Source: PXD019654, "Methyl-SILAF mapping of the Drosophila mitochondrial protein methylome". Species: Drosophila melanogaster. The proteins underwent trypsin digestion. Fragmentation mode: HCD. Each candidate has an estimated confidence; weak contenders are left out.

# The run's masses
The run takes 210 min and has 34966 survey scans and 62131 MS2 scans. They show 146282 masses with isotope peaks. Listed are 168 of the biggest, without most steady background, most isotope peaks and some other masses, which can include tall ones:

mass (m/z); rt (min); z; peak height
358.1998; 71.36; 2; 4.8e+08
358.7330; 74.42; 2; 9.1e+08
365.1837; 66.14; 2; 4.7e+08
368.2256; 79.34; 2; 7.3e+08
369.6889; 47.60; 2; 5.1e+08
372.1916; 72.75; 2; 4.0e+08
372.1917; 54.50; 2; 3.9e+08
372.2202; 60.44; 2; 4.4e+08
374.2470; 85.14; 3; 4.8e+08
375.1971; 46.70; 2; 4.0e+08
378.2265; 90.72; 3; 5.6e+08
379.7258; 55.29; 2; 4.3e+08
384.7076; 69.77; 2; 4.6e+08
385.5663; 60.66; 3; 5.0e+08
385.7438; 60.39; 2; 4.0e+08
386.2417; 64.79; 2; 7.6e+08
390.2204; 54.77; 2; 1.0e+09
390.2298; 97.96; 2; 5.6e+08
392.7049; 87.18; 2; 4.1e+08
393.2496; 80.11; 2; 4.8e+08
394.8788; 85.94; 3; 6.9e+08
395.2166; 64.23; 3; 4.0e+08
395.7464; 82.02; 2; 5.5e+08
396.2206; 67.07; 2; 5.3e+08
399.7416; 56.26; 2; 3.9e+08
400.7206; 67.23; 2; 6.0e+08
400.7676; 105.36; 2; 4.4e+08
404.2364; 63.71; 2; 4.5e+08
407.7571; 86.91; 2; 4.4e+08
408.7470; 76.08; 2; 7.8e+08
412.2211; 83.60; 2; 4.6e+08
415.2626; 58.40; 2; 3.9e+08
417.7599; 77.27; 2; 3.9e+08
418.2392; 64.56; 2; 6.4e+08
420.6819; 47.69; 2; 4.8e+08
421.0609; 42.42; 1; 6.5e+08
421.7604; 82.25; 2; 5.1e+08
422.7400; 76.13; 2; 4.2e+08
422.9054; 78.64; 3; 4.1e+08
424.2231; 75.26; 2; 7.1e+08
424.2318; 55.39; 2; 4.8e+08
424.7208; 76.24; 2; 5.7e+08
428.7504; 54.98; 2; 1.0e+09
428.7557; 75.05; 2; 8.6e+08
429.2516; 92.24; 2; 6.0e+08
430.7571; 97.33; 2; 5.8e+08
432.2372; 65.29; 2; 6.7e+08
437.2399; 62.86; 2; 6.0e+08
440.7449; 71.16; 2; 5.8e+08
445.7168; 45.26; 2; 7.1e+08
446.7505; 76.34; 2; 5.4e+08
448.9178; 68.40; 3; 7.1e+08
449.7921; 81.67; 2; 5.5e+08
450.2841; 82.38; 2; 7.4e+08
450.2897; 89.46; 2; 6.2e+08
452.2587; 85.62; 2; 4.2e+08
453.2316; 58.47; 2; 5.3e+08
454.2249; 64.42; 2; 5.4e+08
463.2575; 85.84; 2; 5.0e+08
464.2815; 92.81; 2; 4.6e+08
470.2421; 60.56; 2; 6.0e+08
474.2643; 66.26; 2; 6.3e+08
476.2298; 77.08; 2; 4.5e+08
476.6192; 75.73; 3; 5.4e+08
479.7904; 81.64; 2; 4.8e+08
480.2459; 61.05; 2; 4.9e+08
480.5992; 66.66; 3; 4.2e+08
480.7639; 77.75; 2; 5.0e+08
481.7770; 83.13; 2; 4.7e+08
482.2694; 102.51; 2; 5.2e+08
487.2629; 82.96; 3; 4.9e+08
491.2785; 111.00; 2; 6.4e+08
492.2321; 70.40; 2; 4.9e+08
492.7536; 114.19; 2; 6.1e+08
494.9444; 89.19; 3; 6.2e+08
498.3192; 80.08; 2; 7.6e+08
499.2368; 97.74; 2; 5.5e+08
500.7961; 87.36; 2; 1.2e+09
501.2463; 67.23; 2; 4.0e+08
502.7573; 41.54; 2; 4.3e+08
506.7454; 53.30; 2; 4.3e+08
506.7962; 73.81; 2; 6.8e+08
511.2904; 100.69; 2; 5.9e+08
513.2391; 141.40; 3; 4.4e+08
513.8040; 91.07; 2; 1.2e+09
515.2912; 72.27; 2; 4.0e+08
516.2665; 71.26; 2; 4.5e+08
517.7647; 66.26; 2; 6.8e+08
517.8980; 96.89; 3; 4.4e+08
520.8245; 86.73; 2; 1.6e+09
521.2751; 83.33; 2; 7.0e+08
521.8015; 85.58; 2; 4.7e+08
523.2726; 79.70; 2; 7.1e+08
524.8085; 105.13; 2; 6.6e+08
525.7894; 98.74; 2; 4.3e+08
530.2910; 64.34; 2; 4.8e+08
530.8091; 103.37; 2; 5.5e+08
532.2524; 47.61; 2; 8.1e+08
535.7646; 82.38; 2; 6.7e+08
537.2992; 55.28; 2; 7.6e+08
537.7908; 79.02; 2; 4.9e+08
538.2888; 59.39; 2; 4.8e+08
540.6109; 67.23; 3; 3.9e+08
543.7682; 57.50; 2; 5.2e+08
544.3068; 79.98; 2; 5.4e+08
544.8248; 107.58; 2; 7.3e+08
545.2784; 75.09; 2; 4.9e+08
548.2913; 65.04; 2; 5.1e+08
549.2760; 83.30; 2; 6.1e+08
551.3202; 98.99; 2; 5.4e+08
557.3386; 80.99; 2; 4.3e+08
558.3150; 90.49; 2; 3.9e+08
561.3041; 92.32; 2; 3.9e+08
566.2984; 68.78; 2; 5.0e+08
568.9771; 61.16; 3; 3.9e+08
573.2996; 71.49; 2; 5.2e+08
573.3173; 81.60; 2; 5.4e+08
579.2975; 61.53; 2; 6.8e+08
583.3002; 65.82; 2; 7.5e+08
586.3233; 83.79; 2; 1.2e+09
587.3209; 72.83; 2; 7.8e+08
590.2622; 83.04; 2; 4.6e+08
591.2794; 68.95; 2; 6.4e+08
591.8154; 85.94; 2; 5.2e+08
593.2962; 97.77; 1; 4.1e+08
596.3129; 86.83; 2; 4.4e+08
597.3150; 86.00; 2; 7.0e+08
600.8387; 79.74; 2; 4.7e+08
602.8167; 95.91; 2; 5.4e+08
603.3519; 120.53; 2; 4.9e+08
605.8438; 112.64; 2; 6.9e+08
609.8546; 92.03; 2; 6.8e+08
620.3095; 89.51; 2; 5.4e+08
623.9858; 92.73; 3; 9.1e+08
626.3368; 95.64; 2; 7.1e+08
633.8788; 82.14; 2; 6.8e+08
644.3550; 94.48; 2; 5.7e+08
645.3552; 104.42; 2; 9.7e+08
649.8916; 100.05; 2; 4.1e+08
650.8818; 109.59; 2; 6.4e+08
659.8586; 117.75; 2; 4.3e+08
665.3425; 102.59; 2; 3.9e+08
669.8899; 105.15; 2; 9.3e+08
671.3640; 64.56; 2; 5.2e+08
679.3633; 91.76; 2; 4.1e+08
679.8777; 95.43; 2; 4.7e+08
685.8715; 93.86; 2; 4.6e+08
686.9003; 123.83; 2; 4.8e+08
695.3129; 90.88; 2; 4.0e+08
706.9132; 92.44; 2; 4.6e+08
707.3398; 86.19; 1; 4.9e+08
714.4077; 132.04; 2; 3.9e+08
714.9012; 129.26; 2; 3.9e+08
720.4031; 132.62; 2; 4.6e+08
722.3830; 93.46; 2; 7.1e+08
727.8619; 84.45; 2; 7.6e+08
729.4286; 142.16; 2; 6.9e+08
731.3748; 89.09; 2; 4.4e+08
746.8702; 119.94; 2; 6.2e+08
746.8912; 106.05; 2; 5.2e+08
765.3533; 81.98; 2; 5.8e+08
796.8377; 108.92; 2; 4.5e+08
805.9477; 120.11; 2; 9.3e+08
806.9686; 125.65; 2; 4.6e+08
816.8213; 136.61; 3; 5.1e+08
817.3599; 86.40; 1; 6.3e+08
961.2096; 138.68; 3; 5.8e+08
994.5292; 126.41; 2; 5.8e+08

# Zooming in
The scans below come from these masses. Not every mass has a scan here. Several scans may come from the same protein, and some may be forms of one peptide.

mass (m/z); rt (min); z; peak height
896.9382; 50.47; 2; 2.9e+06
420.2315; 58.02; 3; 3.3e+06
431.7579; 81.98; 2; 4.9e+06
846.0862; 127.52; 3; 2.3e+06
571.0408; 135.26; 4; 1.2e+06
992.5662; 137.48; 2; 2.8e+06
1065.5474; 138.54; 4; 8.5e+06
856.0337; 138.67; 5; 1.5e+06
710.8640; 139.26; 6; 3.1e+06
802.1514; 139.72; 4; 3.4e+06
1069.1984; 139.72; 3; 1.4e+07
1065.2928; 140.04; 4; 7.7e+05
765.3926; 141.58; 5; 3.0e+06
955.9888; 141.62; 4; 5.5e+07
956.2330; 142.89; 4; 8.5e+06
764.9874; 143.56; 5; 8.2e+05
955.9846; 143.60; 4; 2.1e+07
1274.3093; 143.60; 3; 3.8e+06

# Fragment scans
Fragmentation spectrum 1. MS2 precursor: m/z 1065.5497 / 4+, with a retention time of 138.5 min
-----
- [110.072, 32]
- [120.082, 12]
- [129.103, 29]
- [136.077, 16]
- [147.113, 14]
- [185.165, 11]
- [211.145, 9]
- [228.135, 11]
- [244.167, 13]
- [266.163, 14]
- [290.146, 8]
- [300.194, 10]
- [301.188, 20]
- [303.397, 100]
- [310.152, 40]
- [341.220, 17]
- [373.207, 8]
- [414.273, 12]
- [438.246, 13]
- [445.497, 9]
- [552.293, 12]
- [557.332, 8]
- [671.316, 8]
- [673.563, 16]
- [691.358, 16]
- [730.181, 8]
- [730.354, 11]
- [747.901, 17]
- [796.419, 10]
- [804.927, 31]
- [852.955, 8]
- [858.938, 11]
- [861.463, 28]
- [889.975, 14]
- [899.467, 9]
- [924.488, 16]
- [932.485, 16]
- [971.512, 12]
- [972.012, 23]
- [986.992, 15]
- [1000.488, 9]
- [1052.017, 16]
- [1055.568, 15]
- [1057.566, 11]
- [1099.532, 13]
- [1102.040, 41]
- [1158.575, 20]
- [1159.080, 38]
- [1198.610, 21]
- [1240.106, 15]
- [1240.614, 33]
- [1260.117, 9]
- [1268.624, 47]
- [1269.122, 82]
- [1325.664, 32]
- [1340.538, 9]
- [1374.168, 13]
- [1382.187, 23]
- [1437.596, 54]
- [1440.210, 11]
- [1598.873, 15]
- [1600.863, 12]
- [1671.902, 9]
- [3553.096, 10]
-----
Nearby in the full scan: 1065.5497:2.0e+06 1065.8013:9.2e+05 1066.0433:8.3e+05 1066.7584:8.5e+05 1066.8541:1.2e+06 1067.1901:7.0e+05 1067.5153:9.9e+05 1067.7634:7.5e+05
Proposed peptide: TAHKNGTTLKEEAINLGYLTEQQFNDWVRPEQMLGPK as its M+2 isotope (very strong, 99%)
From: fumarate hydratase (Fum1, Q8SXM1)
Fragment annotation: 110.07 Imm-H | 120.08 Imm-F | 129.10 y_1-H2O | 136.08 Imm-Y | 147.11 y_1 | 228.14 int(IN) | 244.17 y_2 | 266.16 int(HK) | 301.19 y_3 | 310.15 b_3 | 341.22 int(INL) | 373.21 int(GTTL) | 414.27 y_4 | 438.25 b_4 | 552.29 b_5 | 691.36 b_13²⁺ | 747.90 b_14²⁺ | 796.42 b_15-NH3²⁺ | 804.93 b_15²⁺ | 852.96 b_16-NH3²⁺ | 858.94 y_14²⁺ | 861.46 b_16²⁺ | 889.98 b_17²⁺ | 899.47 y_8 | 924.49 b_9 | 971.51 b_18²⁺ | 972.01 b_18²⁺ isotope | 986.99 y_16²⁺ | 1055.57 y_9 | 1102.04 y_18²⁺ | 1158.58 y_19²⁺ | 1159.08 y_19²⁺ isotope | 1198.61 b_22-NH3²⁺ | 1240.11 y_20²⁺ | 1240.61 y_20²⁺ isotope | 1260.12 y_21-NH3²⁺ | 1268.62 y_21²⁺ | 1269.12 y_21²⁺ isotope | 1382.19 y_23²⁺

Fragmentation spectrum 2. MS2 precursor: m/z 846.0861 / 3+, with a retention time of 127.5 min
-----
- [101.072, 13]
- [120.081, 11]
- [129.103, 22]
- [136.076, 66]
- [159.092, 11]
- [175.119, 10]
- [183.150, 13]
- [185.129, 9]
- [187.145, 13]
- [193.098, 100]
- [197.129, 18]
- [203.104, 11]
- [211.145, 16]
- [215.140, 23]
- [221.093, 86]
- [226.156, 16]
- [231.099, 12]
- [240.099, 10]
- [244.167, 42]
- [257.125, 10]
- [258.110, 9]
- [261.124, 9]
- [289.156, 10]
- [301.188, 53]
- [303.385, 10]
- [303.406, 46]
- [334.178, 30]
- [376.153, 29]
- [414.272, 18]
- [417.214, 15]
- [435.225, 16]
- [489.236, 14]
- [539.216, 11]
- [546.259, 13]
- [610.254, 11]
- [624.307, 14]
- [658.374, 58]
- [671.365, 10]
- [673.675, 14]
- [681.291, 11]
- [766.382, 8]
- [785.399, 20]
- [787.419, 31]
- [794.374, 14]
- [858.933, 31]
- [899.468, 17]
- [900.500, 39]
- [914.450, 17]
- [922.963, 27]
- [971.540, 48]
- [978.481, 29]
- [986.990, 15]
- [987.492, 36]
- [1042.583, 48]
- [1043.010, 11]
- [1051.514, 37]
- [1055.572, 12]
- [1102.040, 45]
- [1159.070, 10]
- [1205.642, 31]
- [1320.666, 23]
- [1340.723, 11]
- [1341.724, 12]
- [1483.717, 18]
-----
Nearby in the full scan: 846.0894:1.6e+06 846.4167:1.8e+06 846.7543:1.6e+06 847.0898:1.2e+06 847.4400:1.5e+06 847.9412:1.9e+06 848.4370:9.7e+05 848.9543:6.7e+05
Proposed peptide: GYLTEQQFNDWVRPEQMLGPK (very strong, 99%)
From: fumarate hydratase (Fum1, Q8SXM1)
Fragment annotation: 101.07 Imm-Q | 120.08 Imm-F | 129.10 y_1-H2O | 136.08 Imm-Y | 159.09 Imm-W | 187.15 int(LT-CO) | 193.10 a_2 | 197.13 int(LT-H2O) | 203.10 int(TE-CO) | 215.14 int(LT) | 221.09 b_2 | 226.16 y_2-H2O | 231.10 int(TE) | 240.10 int(EQ-H2O) | 244.17 y_2 | 257.13 int(QQ) | 258.11 int(EQ) | 301.19 y_3 | 334.18 b_3 | 414.27 y_4 | 417.21 b_4-H2O | 435.23 b_4 | 546.26 b_5-H2O | 785.40 y_13²⁺ | 858.93 y_14²⁺ | 899.47 y_8 | 914.45 y_15-NH3²⁺ | 922.96 y_15²⁺ | 978.48 y_16-NH3²⁺ | 986.99 y_16²⁺ | 987.49 y_16²⁺ isotope | 1043.01 y_17-NH3²⁺ | 1051.51 y_17²⁺ | 1055.57 y_9 | 1102.04 y_18²⁺ | 1340.72 y_11 | 1341.72 y_11 isotope

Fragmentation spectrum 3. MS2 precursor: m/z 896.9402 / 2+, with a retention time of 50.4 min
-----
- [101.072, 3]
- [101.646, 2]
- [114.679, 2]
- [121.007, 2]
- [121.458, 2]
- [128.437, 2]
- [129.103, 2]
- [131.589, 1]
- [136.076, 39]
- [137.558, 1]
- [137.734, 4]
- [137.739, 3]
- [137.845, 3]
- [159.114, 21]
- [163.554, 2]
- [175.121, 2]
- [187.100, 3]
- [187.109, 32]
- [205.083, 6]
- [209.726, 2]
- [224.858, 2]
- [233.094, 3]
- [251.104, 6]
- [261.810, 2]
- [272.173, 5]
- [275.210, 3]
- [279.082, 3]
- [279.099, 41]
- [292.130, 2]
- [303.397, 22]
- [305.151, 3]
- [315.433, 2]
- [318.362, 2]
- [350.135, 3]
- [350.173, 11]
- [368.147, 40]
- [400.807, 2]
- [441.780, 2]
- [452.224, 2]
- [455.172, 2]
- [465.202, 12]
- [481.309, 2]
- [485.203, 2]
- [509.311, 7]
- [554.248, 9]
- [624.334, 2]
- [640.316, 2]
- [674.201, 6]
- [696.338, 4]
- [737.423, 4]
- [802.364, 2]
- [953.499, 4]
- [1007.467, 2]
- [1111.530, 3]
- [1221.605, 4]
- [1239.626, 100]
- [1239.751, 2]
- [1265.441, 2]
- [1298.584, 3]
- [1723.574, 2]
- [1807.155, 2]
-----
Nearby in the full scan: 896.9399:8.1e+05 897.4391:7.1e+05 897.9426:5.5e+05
Proposed peptide: no confident match

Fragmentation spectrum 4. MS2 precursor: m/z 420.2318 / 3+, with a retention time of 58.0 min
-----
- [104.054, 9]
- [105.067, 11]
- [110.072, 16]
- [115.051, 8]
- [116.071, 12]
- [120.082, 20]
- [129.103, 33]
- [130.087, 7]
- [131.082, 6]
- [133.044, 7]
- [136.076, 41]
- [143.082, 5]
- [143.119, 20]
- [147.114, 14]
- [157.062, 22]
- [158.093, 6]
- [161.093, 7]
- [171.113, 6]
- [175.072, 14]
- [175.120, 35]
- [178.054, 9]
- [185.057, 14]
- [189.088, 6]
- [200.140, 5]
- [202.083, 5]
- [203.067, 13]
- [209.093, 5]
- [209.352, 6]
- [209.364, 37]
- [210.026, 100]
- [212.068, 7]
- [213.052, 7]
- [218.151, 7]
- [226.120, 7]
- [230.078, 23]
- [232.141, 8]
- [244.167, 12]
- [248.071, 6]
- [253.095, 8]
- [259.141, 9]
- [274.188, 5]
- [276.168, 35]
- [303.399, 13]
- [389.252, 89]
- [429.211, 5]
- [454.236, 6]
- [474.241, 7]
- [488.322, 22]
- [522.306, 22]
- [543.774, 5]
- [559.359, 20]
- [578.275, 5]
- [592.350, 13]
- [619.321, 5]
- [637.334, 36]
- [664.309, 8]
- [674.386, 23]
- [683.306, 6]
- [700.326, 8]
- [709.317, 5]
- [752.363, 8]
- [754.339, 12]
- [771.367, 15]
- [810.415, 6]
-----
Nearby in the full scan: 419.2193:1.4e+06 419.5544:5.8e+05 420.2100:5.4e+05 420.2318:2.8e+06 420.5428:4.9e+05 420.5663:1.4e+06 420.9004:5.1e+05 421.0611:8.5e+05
Proposed peptide: DNINKDAVITR (very strong, 99%)
From: Cuticular protein 78Cc (Cpr78Cc, Q9VP53)
Fragment annotation: 158.09 y_1-NH3 | 175.12 y_1 | 202.08 a_2 | 212.07 b_2-H2O | 213.05 b_2-NH3 | 230.08 b_2 | 259.14 y_2-NH3 | 276.17 y_2 | 389.25 y_3 | 429.21 int(NKDA) | 488.32 y_4 | 559.36 y_5 | 674.39 y_6 | 683.31 b_6-NH3 | 700.33 b_6 | 754.34 b_7-NH3 | 771.37 b_7

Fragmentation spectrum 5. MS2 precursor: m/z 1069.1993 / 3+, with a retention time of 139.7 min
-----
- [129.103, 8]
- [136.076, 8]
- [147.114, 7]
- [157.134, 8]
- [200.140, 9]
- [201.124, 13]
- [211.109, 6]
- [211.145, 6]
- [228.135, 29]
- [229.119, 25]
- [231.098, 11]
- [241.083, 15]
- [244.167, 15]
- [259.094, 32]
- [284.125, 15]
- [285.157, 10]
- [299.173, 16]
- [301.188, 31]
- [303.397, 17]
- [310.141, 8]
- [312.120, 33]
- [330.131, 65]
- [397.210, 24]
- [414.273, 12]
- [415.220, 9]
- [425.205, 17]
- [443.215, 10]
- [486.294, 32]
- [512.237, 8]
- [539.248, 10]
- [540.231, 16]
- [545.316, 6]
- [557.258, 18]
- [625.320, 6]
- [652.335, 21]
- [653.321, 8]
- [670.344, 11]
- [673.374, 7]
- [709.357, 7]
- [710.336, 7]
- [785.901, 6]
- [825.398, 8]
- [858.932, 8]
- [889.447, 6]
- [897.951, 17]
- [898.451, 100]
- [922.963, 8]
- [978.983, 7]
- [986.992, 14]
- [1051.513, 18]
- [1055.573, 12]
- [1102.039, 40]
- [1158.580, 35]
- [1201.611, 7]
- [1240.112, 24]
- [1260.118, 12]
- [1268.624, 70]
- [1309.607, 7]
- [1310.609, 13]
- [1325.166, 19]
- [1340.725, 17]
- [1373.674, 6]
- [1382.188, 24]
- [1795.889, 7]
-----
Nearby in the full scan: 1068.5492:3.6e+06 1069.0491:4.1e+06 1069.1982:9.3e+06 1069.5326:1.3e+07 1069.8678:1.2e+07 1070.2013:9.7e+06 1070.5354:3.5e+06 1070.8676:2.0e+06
Against scan 2, this peptide measures about 669.34 Da heavier. The peaks in common include scan 2's y_4, y_9, y_11, y_14²⁺, y_15²⁺, y_16²⁺, y_17²⁺ and y_18²⁺.
Proposed peptide: EEAINLGYLTEQQFNDWVRPEQMLGPK (very strong, 99%)
From: fumarate hydratase (Fum1, Q8SXM1)
Fragment annotation: 129.10 y_1-H2O | 136.08 Imm-Y | 147.11 y_1 | 200.14 int(IN-CO) | 228.14 int(IN) | 231.10 a_2 | 241.08 b_2-H2O | 244.17 y_2 | 259.09 b_2 | 285.16 int(NLG) | 299.17 int(AIN) | 301.19 y_3 | 312.12 b_3-H2O | 330.13 b_3 | 414.27 y_4 | 415.22 a_4 | 425.21 b_4-H2O | 443.22 b_4 | 539.25 b_5-H2O | 540.23 b_5-NH3 | 545.32 y_5 | 557.26 b_5 | 652.34 b_6-H2O | 653.32 b_6-NH3 | 670.34 b_6 | 673.37 y_6 | 709.36 b_7-H2O | 710.34 b_7-NH3 | 858.93 y_14²⁺ | 922.96 y_15²⁺ | 986.99 y_16²⁺ | 1051.51 y_17²⁺ | 1055.57 y_9 | 1102.04 y_18²⁺ | 1158.58 y_19²⁺ | 1240.11 y_20²⁺ | 1260.12 y_21-NH3²⁺ | 1268.62 y_21²⁺ | 1325.17 y_22²⁺ | 1340.73 y_11 | 1373.67 y_23-NH3²⁺ | 1382.19 y_23²⁺

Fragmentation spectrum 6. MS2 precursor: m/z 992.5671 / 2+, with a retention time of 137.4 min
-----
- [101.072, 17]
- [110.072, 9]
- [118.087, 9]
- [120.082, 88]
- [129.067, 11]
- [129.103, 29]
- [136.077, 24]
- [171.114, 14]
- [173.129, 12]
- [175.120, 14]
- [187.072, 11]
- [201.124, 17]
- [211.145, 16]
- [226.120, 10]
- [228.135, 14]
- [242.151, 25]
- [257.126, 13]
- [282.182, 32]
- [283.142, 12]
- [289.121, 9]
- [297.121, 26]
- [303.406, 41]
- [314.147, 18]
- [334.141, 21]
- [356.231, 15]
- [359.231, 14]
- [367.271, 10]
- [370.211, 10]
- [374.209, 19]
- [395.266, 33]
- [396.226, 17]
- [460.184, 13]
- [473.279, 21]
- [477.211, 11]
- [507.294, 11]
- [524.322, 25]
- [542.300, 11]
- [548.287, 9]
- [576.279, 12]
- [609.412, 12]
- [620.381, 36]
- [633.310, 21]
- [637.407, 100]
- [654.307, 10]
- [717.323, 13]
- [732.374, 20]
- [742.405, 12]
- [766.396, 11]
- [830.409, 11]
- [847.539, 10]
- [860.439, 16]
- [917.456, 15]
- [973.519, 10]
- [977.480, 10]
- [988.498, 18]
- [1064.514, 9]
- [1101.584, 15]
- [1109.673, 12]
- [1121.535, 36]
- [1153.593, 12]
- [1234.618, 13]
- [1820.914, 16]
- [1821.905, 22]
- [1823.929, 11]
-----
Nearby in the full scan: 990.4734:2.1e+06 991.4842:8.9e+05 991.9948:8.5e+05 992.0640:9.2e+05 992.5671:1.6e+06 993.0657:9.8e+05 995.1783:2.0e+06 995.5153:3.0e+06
Proposed peptide: no reliable match

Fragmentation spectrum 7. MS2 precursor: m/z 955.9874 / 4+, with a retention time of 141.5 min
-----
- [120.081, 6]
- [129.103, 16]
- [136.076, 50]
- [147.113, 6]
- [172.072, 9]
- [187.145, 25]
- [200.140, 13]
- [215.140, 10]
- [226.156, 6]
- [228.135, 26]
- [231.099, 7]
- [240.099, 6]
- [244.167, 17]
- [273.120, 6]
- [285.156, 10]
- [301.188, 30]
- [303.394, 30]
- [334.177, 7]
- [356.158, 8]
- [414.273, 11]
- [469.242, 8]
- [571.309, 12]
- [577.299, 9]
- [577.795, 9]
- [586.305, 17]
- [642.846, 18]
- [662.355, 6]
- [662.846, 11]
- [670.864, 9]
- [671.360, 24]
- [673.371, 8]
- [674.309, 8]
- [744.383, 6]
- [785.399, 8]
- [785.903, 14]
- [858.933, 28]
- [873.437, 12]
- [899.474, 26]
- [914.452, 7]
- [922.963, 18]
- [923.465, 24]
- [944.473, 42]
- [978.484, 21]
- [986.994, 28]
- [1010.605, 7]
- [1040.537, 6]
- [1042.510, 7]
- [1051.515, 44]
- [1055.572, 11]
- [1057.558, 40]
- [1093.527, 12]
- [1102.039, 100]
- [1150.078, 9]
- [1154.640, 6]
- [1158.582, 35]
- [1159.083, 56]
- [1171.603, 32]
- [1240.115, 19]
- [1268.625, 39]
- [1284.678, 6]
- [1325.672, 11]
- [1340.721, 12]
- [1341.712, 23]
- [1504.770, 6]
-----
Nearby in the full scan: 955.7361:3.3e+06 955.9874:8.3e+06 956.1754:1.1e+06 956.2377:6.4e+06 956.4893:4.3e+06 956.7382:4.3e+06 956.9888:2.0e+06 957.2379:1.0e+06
Proposed peptide: NGTTLKEEAINLGYLTEQQFNDWVRPEQMLGPK as its M+1 isotope (very strong, 99%)
From: fumarate hydratase (Fum1, Q8SXM1)
Fragment annotation: 120.08 Imm-F | 129.10 y_1-H2O | 136.08 Imm-Y | 147.11 y_1 | 172.07 b_2 | 187.15 int(TL-CO) | 200.14 int(IN-CO) | 215.14 int(TL) | 226.16 y_2-H2O | 228.14 int(IN) | 231.10 int(TE) | 244.17 y_2 | 273.12 b_3 | 285.16 int(NLG) | 301.19 y_3 | 334.18 int(LGY) | 356.16 b_4-H2O | 414.27 y_4 | 469.24 b_5-H2O | 577.30 b_11-H2O²⁺ | 577.80 b_11-NH3²⁺ | 586.31 b_11²⁺ | 642.85 b_12²⁺ | 662.36 b_13-H2O²⁺ | 662.85 b_13-NH3²⁺ | 670.86 y_11²⁺ | 671.36 b_13²⁺ | 673.37 y_6 | 785.40 y_13²⁺ | 785.90 y_13²⁺ isotope | 858.93 y_14²⁺ | 873.44 b_8 | 899.47 y_8 | 914.45 y_15-NH3²⁺ | 922.96 y_15²⁺ | 923.47 y_15²⁺ isotope | 944.47 b_9 | 978.48 y_16-NH3²⁺ | 986.99 y_16²⁺ | 1040.54 b_10-NH3 | 1042.51 y_17-H2O²⁺ | 1051.52 y_17²⁺ | 1055.57 y_9 | 1057.56 b_10 | 1093.53 y_18-NH3²⁺ | 1102.04 y_18²⁺ | 1150.08 y_19-NH3²⁺ | 1154.64 y_10 | 1158.58 y_19²⁺ | 1159.08 y_19²⁺ isotope | 1171.60 b_11 | 1240.12 y_20²⁺ | 1268.63 y_21²⁺ | 1284.68 b_12 | 1340.72 y_11 | 1341.71 b_13 | 1504.77 b_14

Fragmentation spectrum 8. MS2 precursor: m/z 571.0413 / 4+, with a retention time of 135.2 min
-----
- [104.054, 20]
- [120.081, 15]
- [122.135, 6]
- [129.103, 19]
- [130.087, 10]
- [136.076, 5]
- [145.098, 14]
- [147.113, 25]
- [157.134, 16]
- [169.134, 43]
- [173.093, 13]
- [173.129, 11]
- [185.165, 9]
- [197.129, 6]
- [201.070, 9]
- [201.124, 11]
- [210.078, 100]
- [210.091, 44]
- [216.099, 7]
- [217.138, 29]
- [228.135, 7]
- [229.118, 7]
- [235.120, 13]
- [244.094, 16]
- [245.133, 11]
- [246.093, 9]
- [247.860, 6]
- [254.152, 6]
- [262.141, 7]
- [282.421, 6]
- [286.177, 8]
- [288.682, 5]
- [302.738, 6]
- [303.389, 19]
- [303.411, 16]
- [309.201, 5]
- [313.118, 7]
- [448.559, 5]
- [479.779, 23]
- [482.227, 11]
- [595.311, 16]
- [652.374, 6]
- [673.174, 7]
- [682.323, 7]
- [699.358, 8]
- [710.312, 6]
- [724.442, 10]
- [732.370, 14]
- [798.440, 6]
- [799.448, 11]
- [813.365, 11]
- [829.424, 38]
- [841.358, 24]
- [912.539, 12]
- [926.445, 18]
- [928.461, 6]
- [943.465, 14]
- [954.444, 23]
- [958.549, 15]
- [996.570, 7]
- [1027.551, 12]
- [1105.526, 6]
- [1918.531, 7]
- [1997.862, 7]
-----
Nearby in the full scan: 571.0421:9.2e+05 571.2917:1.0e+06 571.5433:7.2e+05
Proposed peptide: IMNESLMLVTALNPHIGYDK with a sodium ion in place of a proton (+21.982 Da) (unlocalised) (strong, 90%)
From: fumarate hydratase (Fum1, Q8SXM1)
Fragment annotation: 104.05 Imm-M | 129.10 y_1-H2O | 130.09 y_1-NH3 | 136.08 Imm-Y | 147.11 y_1 | 217.14 a_2 | 245.13 b_2 | 262.14 y_2 | 286.18 int(TAL) | 482.23 y_4 | 595.31 y_5 | 682.32 a_6 | 710.31 b_6 | 732.37 y_6 | 813.37 a_7 | 829.42 y_7 | 841.36 b_7 | 926.45 y_8-NH3 | 943.47 y_8 | 954.44 b_8

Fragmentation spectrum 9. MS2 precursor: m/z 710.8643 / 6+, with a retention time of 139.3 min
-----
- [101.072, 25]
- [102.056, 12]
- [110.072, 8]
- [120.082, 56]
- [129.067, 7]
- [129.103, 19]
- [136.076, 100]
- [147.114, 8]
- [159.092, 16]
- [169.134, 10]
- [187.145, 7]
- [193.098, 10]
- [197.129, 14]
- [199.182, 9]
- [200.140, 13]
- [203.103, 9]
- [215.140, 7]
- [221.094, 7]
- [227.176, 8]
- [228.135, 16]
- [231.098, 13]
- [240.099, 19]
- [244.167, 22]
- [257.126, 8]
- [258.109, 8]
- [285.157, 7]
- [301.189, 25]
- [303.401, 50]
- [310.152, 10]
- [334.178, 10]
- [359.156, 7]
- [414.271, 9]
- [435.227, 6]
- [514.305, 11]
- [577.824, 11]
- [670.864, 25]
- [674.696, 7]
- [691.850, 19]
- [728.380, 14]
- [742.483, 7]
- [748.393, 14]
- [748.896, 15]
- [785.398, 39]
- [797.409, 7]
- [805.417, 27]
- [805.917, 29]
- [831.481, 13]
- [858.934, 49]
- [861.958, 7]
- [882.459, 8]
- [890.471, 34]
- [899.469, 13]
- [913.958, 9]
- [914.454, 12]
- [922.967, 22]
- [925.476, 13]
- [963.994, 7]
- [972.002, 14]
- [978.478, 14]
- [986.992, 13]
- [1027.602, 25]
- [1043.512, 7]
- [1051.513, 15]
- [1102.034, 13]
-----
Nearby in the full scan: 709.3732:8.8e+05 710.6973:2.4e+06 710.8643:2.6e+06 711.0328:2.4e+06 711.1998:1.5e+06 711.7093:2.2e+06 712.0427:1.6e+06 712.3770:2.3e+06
Proposed peptide: TAHKN[Deamidated]GTTLKEEAINLGYLTEQQFNDWVRPEQMLGPK as its M+2 isotope (strong, 90%)
From: fumarate hydratase (Fum1, Q8SXM1)
Fragment annotation: 101.07 Imm-Q | 102.06 Imm-E | 110.07 Imm-H | 120.08 Imm-F | 129.10 y_1-H2O | 136.08 Imm-Y | 147.11 y_1 | 159.09 Imm-W | 187.15 int(TL-CO) | 193.10 int(GY-CO) | 197.13 int(TL-H2O) | 200.14 int(IN-CO) | 203.10 int(TT) | 215.14 int(TL) | 221.09 int(GY) | 228.14 int(IN) | 231.10 int(TE) | 240.10 int(EQ-H2O) | 244.17 y_2 | 257.13 int(QQ) | 258.11 int(EQ) | 285.16 int(NLG) | 301.19 y_3 | 310.15 b_3 | 334.18 int(LGY) | 359.16 int(TEQ) | 414.27 y_4 | 435.23 int(GYLT) | 577.82 y_10²⁺ | 670.86 y_11²⁺ | 691.85 b_13²⁺ | 728.38 y_12²⁺ | 748.39 b_14²⁺ | 748.90 b_14²⁺ isotope | 785.40 y_13²⁺ | 805.42 b_15²⁺ | 805.92 b_15²⁺ isotope | 858.93 y_14²⁺ | 861.96 b_16²⁺ | 890.47 b_17²⁺ | 899.47 y_8 | 913.96 y_15-H2O²⁺ | 914.45 y_15-NH3²⁺ | 922.97 y_15²⁺ | 925.48 b_9 | 972.00 b_18²⁺ | 978.48 y_16-NH3²⁺ | 986.99 y_16²⁺ | 1051.51 y_17²⁺ | 1102.03 y_18²⁺

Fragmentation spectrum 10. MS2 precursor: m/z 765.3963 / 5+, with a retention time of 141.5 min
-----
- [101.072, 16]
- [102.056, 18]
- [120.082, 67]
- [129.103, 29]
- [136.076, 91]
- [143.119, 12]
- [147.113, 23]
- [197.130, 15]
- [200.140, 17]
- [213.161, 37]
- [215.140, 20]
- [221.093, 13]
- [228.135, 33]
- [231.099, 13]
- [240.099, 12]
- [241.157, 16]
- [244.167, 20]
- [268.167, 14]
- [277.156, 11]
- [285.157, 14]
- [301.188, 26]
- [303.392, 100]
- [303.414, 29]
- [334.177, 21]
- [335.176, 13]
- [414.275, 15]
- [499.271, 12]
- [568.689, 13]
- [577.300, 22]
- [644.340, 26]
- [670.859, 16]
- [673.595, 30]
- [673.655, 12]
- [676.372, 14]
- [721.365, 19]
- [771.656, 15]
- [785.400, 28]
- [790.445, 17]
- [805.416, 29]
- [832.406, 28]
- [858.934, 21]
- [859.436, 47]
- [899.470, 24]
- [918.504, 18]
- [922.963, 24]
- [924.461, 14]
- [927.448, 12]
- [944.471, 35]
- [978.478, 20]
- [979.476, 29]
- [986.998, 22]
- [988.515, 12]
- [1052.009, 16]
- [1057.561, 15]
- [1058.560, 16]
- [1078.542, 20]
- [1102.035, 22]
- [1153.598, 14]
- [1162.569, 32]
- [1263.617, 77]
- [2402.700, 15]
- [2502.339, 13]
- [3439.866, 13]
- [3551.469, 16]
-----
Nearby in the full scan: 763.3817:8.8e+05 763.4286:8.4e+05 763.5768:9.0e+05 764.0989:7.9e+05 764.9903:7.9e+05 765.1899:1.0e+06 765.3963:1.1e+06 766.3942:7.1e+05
Proposed peptide: NGTTLKEEAINLGYLTEQQFNDWVRPEQMLGPK as its M+3 isotope (strong, 90%)
From: fumarate hydratase (Fum1, Q8SXM1)
Fragment annotation: 101.07 Imm-Q | 102.06 Imm-E | 120.08 Imm-F | 129.10 y_1-H2O | 136.08 Imm-Y | 147.11 y_1 | 244.17 y_2 | 268.17 int(LGP) | 285.16 int(NLG) | 301.19 y_3 | 334.18 int(LGY) | 414.28 y_4 | 577.30 b_11-H2O²⁺ | 670.86 y_11²⁺ | 785.40 y_13²⁺ | 858.93 y_14²⁺ | 859.44 y_14²⁺ isotope | 899.47 y_8 | 922.96 y_15²⁺ | 927.45 b_9-NH3 | 944.47 b_9 | 978.48 y_16-NH3²⁺ | 987.00 y_16²⁺ | 988.52 b_18²⁺ | 1057.56 b_10 | 1058.56 b_10 isotope | 1102.04 y_18²⁺ | 1153.60 b_11-H2O

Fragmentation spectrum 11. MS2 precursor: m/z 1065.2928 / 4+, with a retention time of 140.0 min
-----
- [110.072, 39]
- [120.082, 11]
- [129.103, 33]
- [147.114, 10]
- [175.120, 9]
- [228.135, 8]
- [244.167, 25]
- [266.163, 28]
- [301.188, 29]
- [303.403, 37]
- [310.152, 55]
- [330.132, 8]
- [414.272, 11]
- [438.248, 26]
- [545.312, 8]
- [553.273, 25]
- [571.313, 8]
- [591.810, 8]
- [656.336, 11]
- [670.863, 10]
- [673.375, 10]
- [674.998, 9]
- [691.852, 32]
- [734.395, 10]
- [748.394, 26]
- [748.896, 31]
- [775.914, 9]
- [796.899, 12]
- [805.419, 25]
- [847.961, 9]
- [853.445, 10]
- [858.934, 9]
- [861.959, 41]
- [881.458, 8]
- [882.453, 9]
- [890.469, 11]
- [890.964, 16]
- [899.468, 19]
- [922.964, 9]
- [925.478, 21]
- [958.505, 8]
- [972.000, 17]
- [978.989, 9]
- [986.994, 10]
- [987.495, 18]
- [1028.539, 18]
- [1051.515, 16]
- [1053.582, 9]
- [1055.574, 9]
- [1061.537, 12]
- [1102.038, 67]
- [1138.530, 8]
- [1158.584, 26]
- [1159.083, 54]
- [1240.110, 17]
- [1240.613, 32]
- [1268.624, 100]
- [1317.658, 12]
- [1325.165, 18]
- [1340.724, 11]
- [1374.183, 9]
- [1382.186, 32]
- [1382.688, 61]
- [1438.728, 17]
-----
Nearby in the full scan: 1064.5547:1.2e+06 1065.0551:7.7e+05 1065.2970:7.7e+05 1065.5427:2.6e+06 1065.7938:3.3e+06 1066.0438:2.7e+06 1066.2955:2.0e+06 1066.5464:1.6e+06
Compared with scan 5, the neutral mass is about 1052.57 Da heavier. The peaks in common include scan 5's y_16²⁺, y_17²⁺, y_18²⁺, y_19²⁺, y_20²⁺, y_21²⁺, y_22²⁺ and y_23²⁺. Shifted by that mass: scan 5's b_3 to 1382.69 (b_13 here).
Proposed peptide: TAHKN[Deamidated]GTTLKEEAINLGYLTEQQFNDWVRPEQMLGPK (strong, 95%)
From: fumarate hydratase (Fum1, Q8SXM1)
Fragment annotation: 110.07 Imm-H | 120.08 Imm-F | 129.10 y_1-H2O | 147.11 y_1 | 228.14 int(IN) | 244.17 y_2 | 266.16 int(HK) | 301.19 y_3 | 310.15 b_3 | 330.13 int(EEA) | 414.27 y_4 | 438.25 b_4 | 545.31 y_5 | 553.27 b_5 | 591.81 b_11²⁺ | 656.34 b_12²⁺ | 670.86 y_11²⁺ | 673.38 y_6 | 691.85 b_13²⁺ | 748.39 b_14²⁺ | 748.90 b_14²⁺ isotope | 796.90 b_15-NH3²⁺ | 805.42 b_15²⁺ | 853.45 b_16-NH3²⁺ | 858.93 y_14²⁺ | 861.96 b_16²⁺ | 881.46 y_8-H2O | 890.47 b_17²⁺ | 890.96 b_17²⁺ isotope | 899.47 y_8 | 922.96 y_15²⁺ | 925.48 b_9 | 972.00 b_18²⁺ | 986.99 y_16²⁺ | 987.50 y_16²⁺ isotope | 1028.54 b_19²⁺ | 1051.52 y_17²⁺ | 1053.58 b_10 | 1055.57 y_9 | 1102.04 y_18²⁺ | 1158.58 y_19²⁺ | 1159.08 y_19²⁺ isotope | 1240.11 y_20²⁺ | 1240.61 y_20²⁺ isotope | 1268.62 y_21²⁺ | 1325.17 y_22²⁺ | 1340.72 y_11 | 1382.19 y_23²⁺ | 1382.69 b_13 | 1438.73 y_24²⁺

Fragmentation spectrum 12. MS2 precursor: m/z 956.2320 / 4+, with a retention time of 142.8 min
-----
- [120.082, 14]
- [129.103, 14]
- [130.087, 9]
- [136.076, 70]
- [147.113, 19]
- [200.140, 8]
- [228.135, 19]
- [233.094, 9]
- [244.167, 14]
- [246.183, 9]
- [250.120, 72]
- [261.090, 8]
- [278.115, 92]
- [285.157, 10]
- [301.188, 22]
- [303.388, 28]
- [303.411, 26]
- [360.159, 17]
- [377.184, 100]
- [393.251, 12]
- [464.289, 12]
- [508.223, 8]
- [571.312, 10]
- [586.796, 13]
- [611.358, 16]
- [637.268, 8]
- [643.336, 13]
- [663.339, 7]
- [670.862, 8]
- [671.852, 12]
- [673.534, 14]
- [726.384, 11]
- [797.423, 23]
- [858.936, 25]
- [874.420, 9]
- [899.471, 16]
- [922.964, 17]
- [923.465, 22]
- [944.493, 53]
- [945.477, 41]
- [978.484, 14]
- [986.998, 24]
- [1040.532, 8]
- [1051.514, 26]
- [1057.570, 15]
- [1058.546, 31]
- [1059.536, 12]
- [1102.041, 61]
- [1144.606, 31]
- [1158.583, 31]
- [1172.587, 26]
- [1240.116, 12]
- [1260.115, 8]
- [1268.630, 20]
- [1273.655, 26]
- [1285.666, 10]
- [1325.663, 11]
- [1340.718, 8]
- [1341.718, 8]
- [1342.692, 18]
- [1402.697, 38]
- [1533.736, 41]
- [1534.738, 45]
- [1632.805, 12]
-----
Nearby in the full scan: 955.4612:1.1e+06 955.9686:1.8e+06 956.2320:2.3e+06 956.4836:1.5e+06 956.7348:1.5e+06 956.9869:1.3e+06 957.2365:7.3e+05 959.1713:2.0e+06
Proposed peptide: N[Deamidated]GTTLKEEAINLGYLTEQQFNDWVRPEQMLGPK as its M+1 isotope (strong, 90%)
From: fumarate hydratase (Fum1, Q8SXM1)
Fragment annotation: 120.08 Imm-F | 129.10 y_1-H2O | 130.09 y_1-NH3 | 136.08 Imm-Y | 147.11 y_1 | 244.17 y_2 | 285.16 int(NLG) | 301.19 y_3 | 586.80 b_11²⁺ | 643.34 b_12²⁺ | 663.34 b_13-NH3²⁺ | 670.86 y_11²⁺ | 671.85 b_13²⁺ | 858.94 y_14²⁺ | 874.42 b_8 | 899.47 y_8 | 922.96 y_15²⁺ | 923.47 y_15²⁺ isotope | 978.48 y_16-NH3²⁺ | 987.00 y_16²⁺ | 1040.53 b_10-H2O | 1051.51 y_17²⁺ | 1058.55 b_10 | 1102.04 y_18²⁺ | 1158.58 y_19²⁺ | 1172.59 b_11 | 1240.12 y_20²⁺ | 1260.12 y_21-NH3²⁺ | 1268.63 y_21²⁺ | 1285.67 b_12 | 1325.66 b_13-NH3 | 1340.72 y_11 | 1341.72 y_11 isotope | 1342.69 b_13

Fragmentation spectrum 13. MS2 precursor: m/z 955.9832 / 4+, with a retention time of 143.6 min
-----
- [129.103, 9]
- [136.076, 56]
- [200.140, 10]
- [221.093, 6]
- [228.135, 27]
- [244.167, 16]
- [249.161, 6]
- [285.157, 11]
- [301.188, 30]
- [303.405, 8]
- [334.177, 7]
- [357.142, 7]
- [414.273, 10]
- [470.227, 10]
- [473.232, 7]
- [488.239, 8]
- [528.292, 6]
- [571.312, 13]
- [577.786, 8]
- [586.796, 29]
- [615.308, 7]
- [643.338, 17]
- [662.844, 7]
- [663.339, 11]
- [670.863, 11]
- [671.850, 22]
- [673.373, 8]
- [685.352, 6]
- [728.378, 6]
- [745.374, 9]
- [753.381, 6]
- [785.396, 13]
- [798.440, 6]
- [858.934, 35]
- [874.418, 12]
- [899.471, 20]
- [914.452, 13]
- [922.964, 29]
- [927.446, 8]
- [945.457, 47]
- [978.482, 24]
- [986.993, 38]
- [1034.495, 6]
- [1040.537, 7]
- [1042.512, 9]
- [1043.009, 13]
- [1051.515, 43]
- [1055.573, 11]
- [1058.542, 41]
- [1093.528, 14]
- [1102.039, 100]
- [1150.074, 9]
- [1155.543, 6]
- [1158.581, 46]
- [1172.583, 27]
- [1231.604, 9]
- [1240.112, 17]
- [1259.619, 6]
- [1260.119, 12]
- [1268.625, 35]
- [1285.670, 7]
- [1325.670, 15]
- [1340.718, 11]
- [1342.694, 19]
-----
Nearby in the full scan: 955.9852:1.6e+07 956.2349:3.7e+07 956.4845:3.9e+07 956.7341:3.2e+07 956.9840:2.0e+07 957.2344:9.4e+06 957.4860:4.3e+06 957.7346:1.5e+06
Relative to scan 11, the neutral mass is about 437.24 Da lighter. Recurring here: that scan's y_14²⁺, y_15²⁺, y_16²⁺, y_17²⁺, y_18²⁺, y_19²⁺, y_20²⁺ and y_21²⁺. Shifted by that mass, divided by the ion's charge: that scan's b_9 to 488.24 (b_5 here), b_13 to 945.46 (b_9 here), b_13²⁺ to 473.23 (b_9²⁺ here), b_15²⁺ to 586.80 (b_11²⁺ here), b_16²⁺ to 643.34 (b_12²⁺ here).
Proposed peptide: N[Deamidated]GTTLKEEAINLGYLTEQQFNDWVRPEQMLGPK (strong, 95%)
From: fumarate hydratase (Fum1, Q8SXM1)
Fragment annotation: 129.10 y_1-H2O | 136.08 Imm-Y | 200.14 int(IN-CO) | 221.09 int(GY) | 228.14 int(IN) | 244.17 y_2 | 285.16 int(NLG) | 301.19 y_3 | 334.18 int(LGY) | 357.14 b_4-H2O | 414.27 y_4 | 470.23 b_5-H2O | 473.23 b_9²⁺ | 488.24 b_5 | 528.29 y_9²⁺ | 577.79 b_11-H2O²⁺ | 586.80 b_11²⁺ | 643.34 b_12²⁺ | 662.84 b_13-H2O²⁺ | 663.34 b_13-NH3²⁺ | 670.86 y_11²⁺ | 671.85 b_13²⁺ | 673.37 y_6 | 728.38 y_12²⁺ | 745.37 b_7 | 753.38 b_14²⁺ | 785.40 y_13²⁺ | 858.93 y_14²⁺ | 874.42 b_8 | 899.47 y_8 | 914.45 y_15-NH3²⁺ | 922.96 y_15²⁺ | 927.45 b_9-H2O | 945.46 b_9 | 978.48 y_16-NH3²⁺ | 986.99 y_16²⁺ | 1040.54 b_10-H2O | 1042.51 y_17-H2O²⁺ | 1043.01 y_17-NH3²⁺ | 1051.52 y_17²⁺ | 1055.57 y_9 | 1058.54 b_10 | 1093.53 y_18-NH3²⁺ | 1102.04 y_18²⁺ | 1150.07 y_19-NH3²⁺ | 1158.58 y_19²⁺ | 1172.58 b_11 | 1231.60 y_20-NH3²⁺ | 1240.11 y_20²⁺ | 1259.62 y_21-H2O²⁺ | 1260.12 y_21-NH3²⁺ | 1268.63 y_21²⁺ | 1285.67 b_12 | 1325.67 b_13-NH3 | 1340.72 y_11 | 1342.69 b_13

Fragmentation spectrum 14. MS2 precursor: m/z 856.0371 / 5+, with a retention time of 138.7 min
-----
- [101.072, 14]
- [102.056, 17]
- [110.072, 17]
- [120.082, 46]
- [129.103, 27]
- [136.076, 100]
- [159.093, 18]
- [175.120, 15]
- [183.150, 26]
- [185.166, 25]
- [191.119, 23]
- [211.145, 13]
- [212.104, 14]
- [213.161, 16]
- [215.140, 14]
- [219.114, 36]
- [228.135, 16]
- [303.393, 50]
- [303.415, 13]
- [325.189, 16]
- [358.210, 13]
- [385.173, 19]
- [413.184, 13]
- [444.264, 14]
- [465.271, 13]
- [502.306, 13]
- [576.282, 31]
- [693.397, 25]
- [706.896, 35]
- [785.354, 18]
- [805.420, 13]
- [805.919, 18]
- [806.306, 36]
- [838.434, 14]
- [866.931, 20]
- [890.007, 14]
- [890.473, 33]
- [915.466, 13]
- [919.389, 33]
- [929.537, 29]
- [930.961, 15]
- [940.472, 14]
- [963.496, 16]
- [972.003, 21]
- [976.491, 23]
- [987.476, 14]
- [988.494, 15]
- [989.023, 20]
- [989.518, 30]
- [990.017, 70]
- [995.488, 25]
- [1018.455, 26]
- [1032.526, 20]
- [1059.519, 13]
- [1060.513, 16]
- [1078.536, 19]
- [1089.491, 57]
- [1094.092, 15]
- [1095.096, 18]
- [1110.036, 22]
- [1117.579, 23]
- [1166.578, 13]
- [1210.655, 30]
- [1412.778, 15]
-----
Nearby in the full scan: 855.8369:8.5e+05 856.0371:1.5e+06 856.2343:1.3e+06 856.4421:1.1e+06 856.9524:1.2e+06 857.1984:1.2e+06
Proposed peptide: TAHKN[Deamidated]GTTLKEEAINLGYLTEQQFNDWVRPEQM[Oxidation]LGPK as its M+2 isotope (moderate, 70%) or TAHKNGTTLKEEAIN[Deamidated]LGYLTEQQFNDWVRPEQM[Oxidation]LGPK as its M+2 isotope (very weak, 20%)
From: fumarate hydratase (Fum1, Q8SXM1)
Fragment annotation, taking the likeliest candidate: 101.07 Imm-Q | 102.06 Imm-E | 110.07 Imm-H | 120.08 Imm-F | 129.10 y_1-H2O | 136.08 Imm-Y | 159.09 Imm-W | 805.42 b_15²⁺ | 805.92 b_15²⁺ isotope | 866.93 y_14²⁺ | 890.47 b_17²⁺ | 915.47 y_8 | 930.96 y_15²⁺ | 963.50 b_18-NH3²⁺ | 972.00 b_18²⁺ | 988.49 y_25³⁺ | 1059.52 y_17²⁺ | 1110.04 y_18²⁺ | 1166.58 y_19²⁺

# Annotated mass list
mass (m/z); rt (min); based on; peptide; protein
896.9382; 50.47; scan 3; no label; -
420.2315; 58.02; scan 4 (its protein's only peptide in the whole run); DNINKDAVITR; Cpr78Cc (rests on one peptide)
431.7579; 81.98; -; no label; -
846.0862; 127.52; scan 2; GYLTEQQFNDWVRPEQMLGPK; Fum1
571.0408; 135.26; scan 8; IMNESLMLVTALNPHIGYDK with a sodium ion in place of a proton (+21.982 Da) (unlocalised); Fum1
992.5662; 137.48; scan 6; no label; -
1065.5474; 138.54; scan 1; TAHKNGTTLKEEAINLGYLTEQQFNDWVRPEQMLGPK as its M+2 isotope; Fum1
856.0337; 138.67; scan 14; TAHKN[Deamidated]GTTLKEEAINLGYLTEQQFNDWVRPEQM[Oxidation]LGPK as its M+2 isotope (uncertain); Fum1
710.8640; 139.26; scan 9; TAHKN[Deamidated]GTTLKEEAINLGYLTEQQFNDWVRPEQMLGPK as its M+2 isotope; Fum1
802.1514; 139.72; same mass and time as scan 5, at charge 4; EEAINLGYLTEQQFNDWVRPEQMLGPK; Fum1
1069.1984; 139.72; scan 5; EEAINLGYLTEQQFNDWVRPEQMLGPK; Fum1
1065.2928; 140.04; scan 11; TAHKN[Deamidated]GTTLKEEAINLGYLTEQQFNDWVRPEQMLGPK; Fum1
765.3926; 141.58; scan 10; NGTTLKEEAINLGYLTEQQFNDWVRPEQMLGPK as its M+3 isotope; Fum1
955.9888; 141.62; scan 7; NGTTLKEEAINLGYLTEQQFNDWVRPEQMLGPK as its M+1 isotope; Fum1
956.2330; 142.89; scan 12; N[Deamidated]GTTLKEEAINLGYLTEQQFNDWVRPEQMLGPK as its M+1 isotope; Fum1
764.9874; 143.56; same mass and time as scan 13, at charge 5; N[Deamidated]GTTLKEEAINLGYLTEQQFNDWVRPEQMLGPK; Fum1
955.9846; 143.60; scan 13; N[Deamidated]GTTLKEEAINLGYLTEQQFNDWVRPEQMLGPK; Fum1
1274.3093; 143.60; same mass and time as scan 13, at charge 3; N[Deamidated]GTTLKEEAINLGYLTEQQFNDWVRPEQMLGPK; Fum1

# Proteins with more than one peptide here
- Scans 1, 2, 5, 7, 8, 9, 10, 11, 12, 13 and 14: 5 peptides of fumarate hydratase (Fum1, Q8SXM1). These scans cover residues 433-452 and 459-495 of its 495 residues.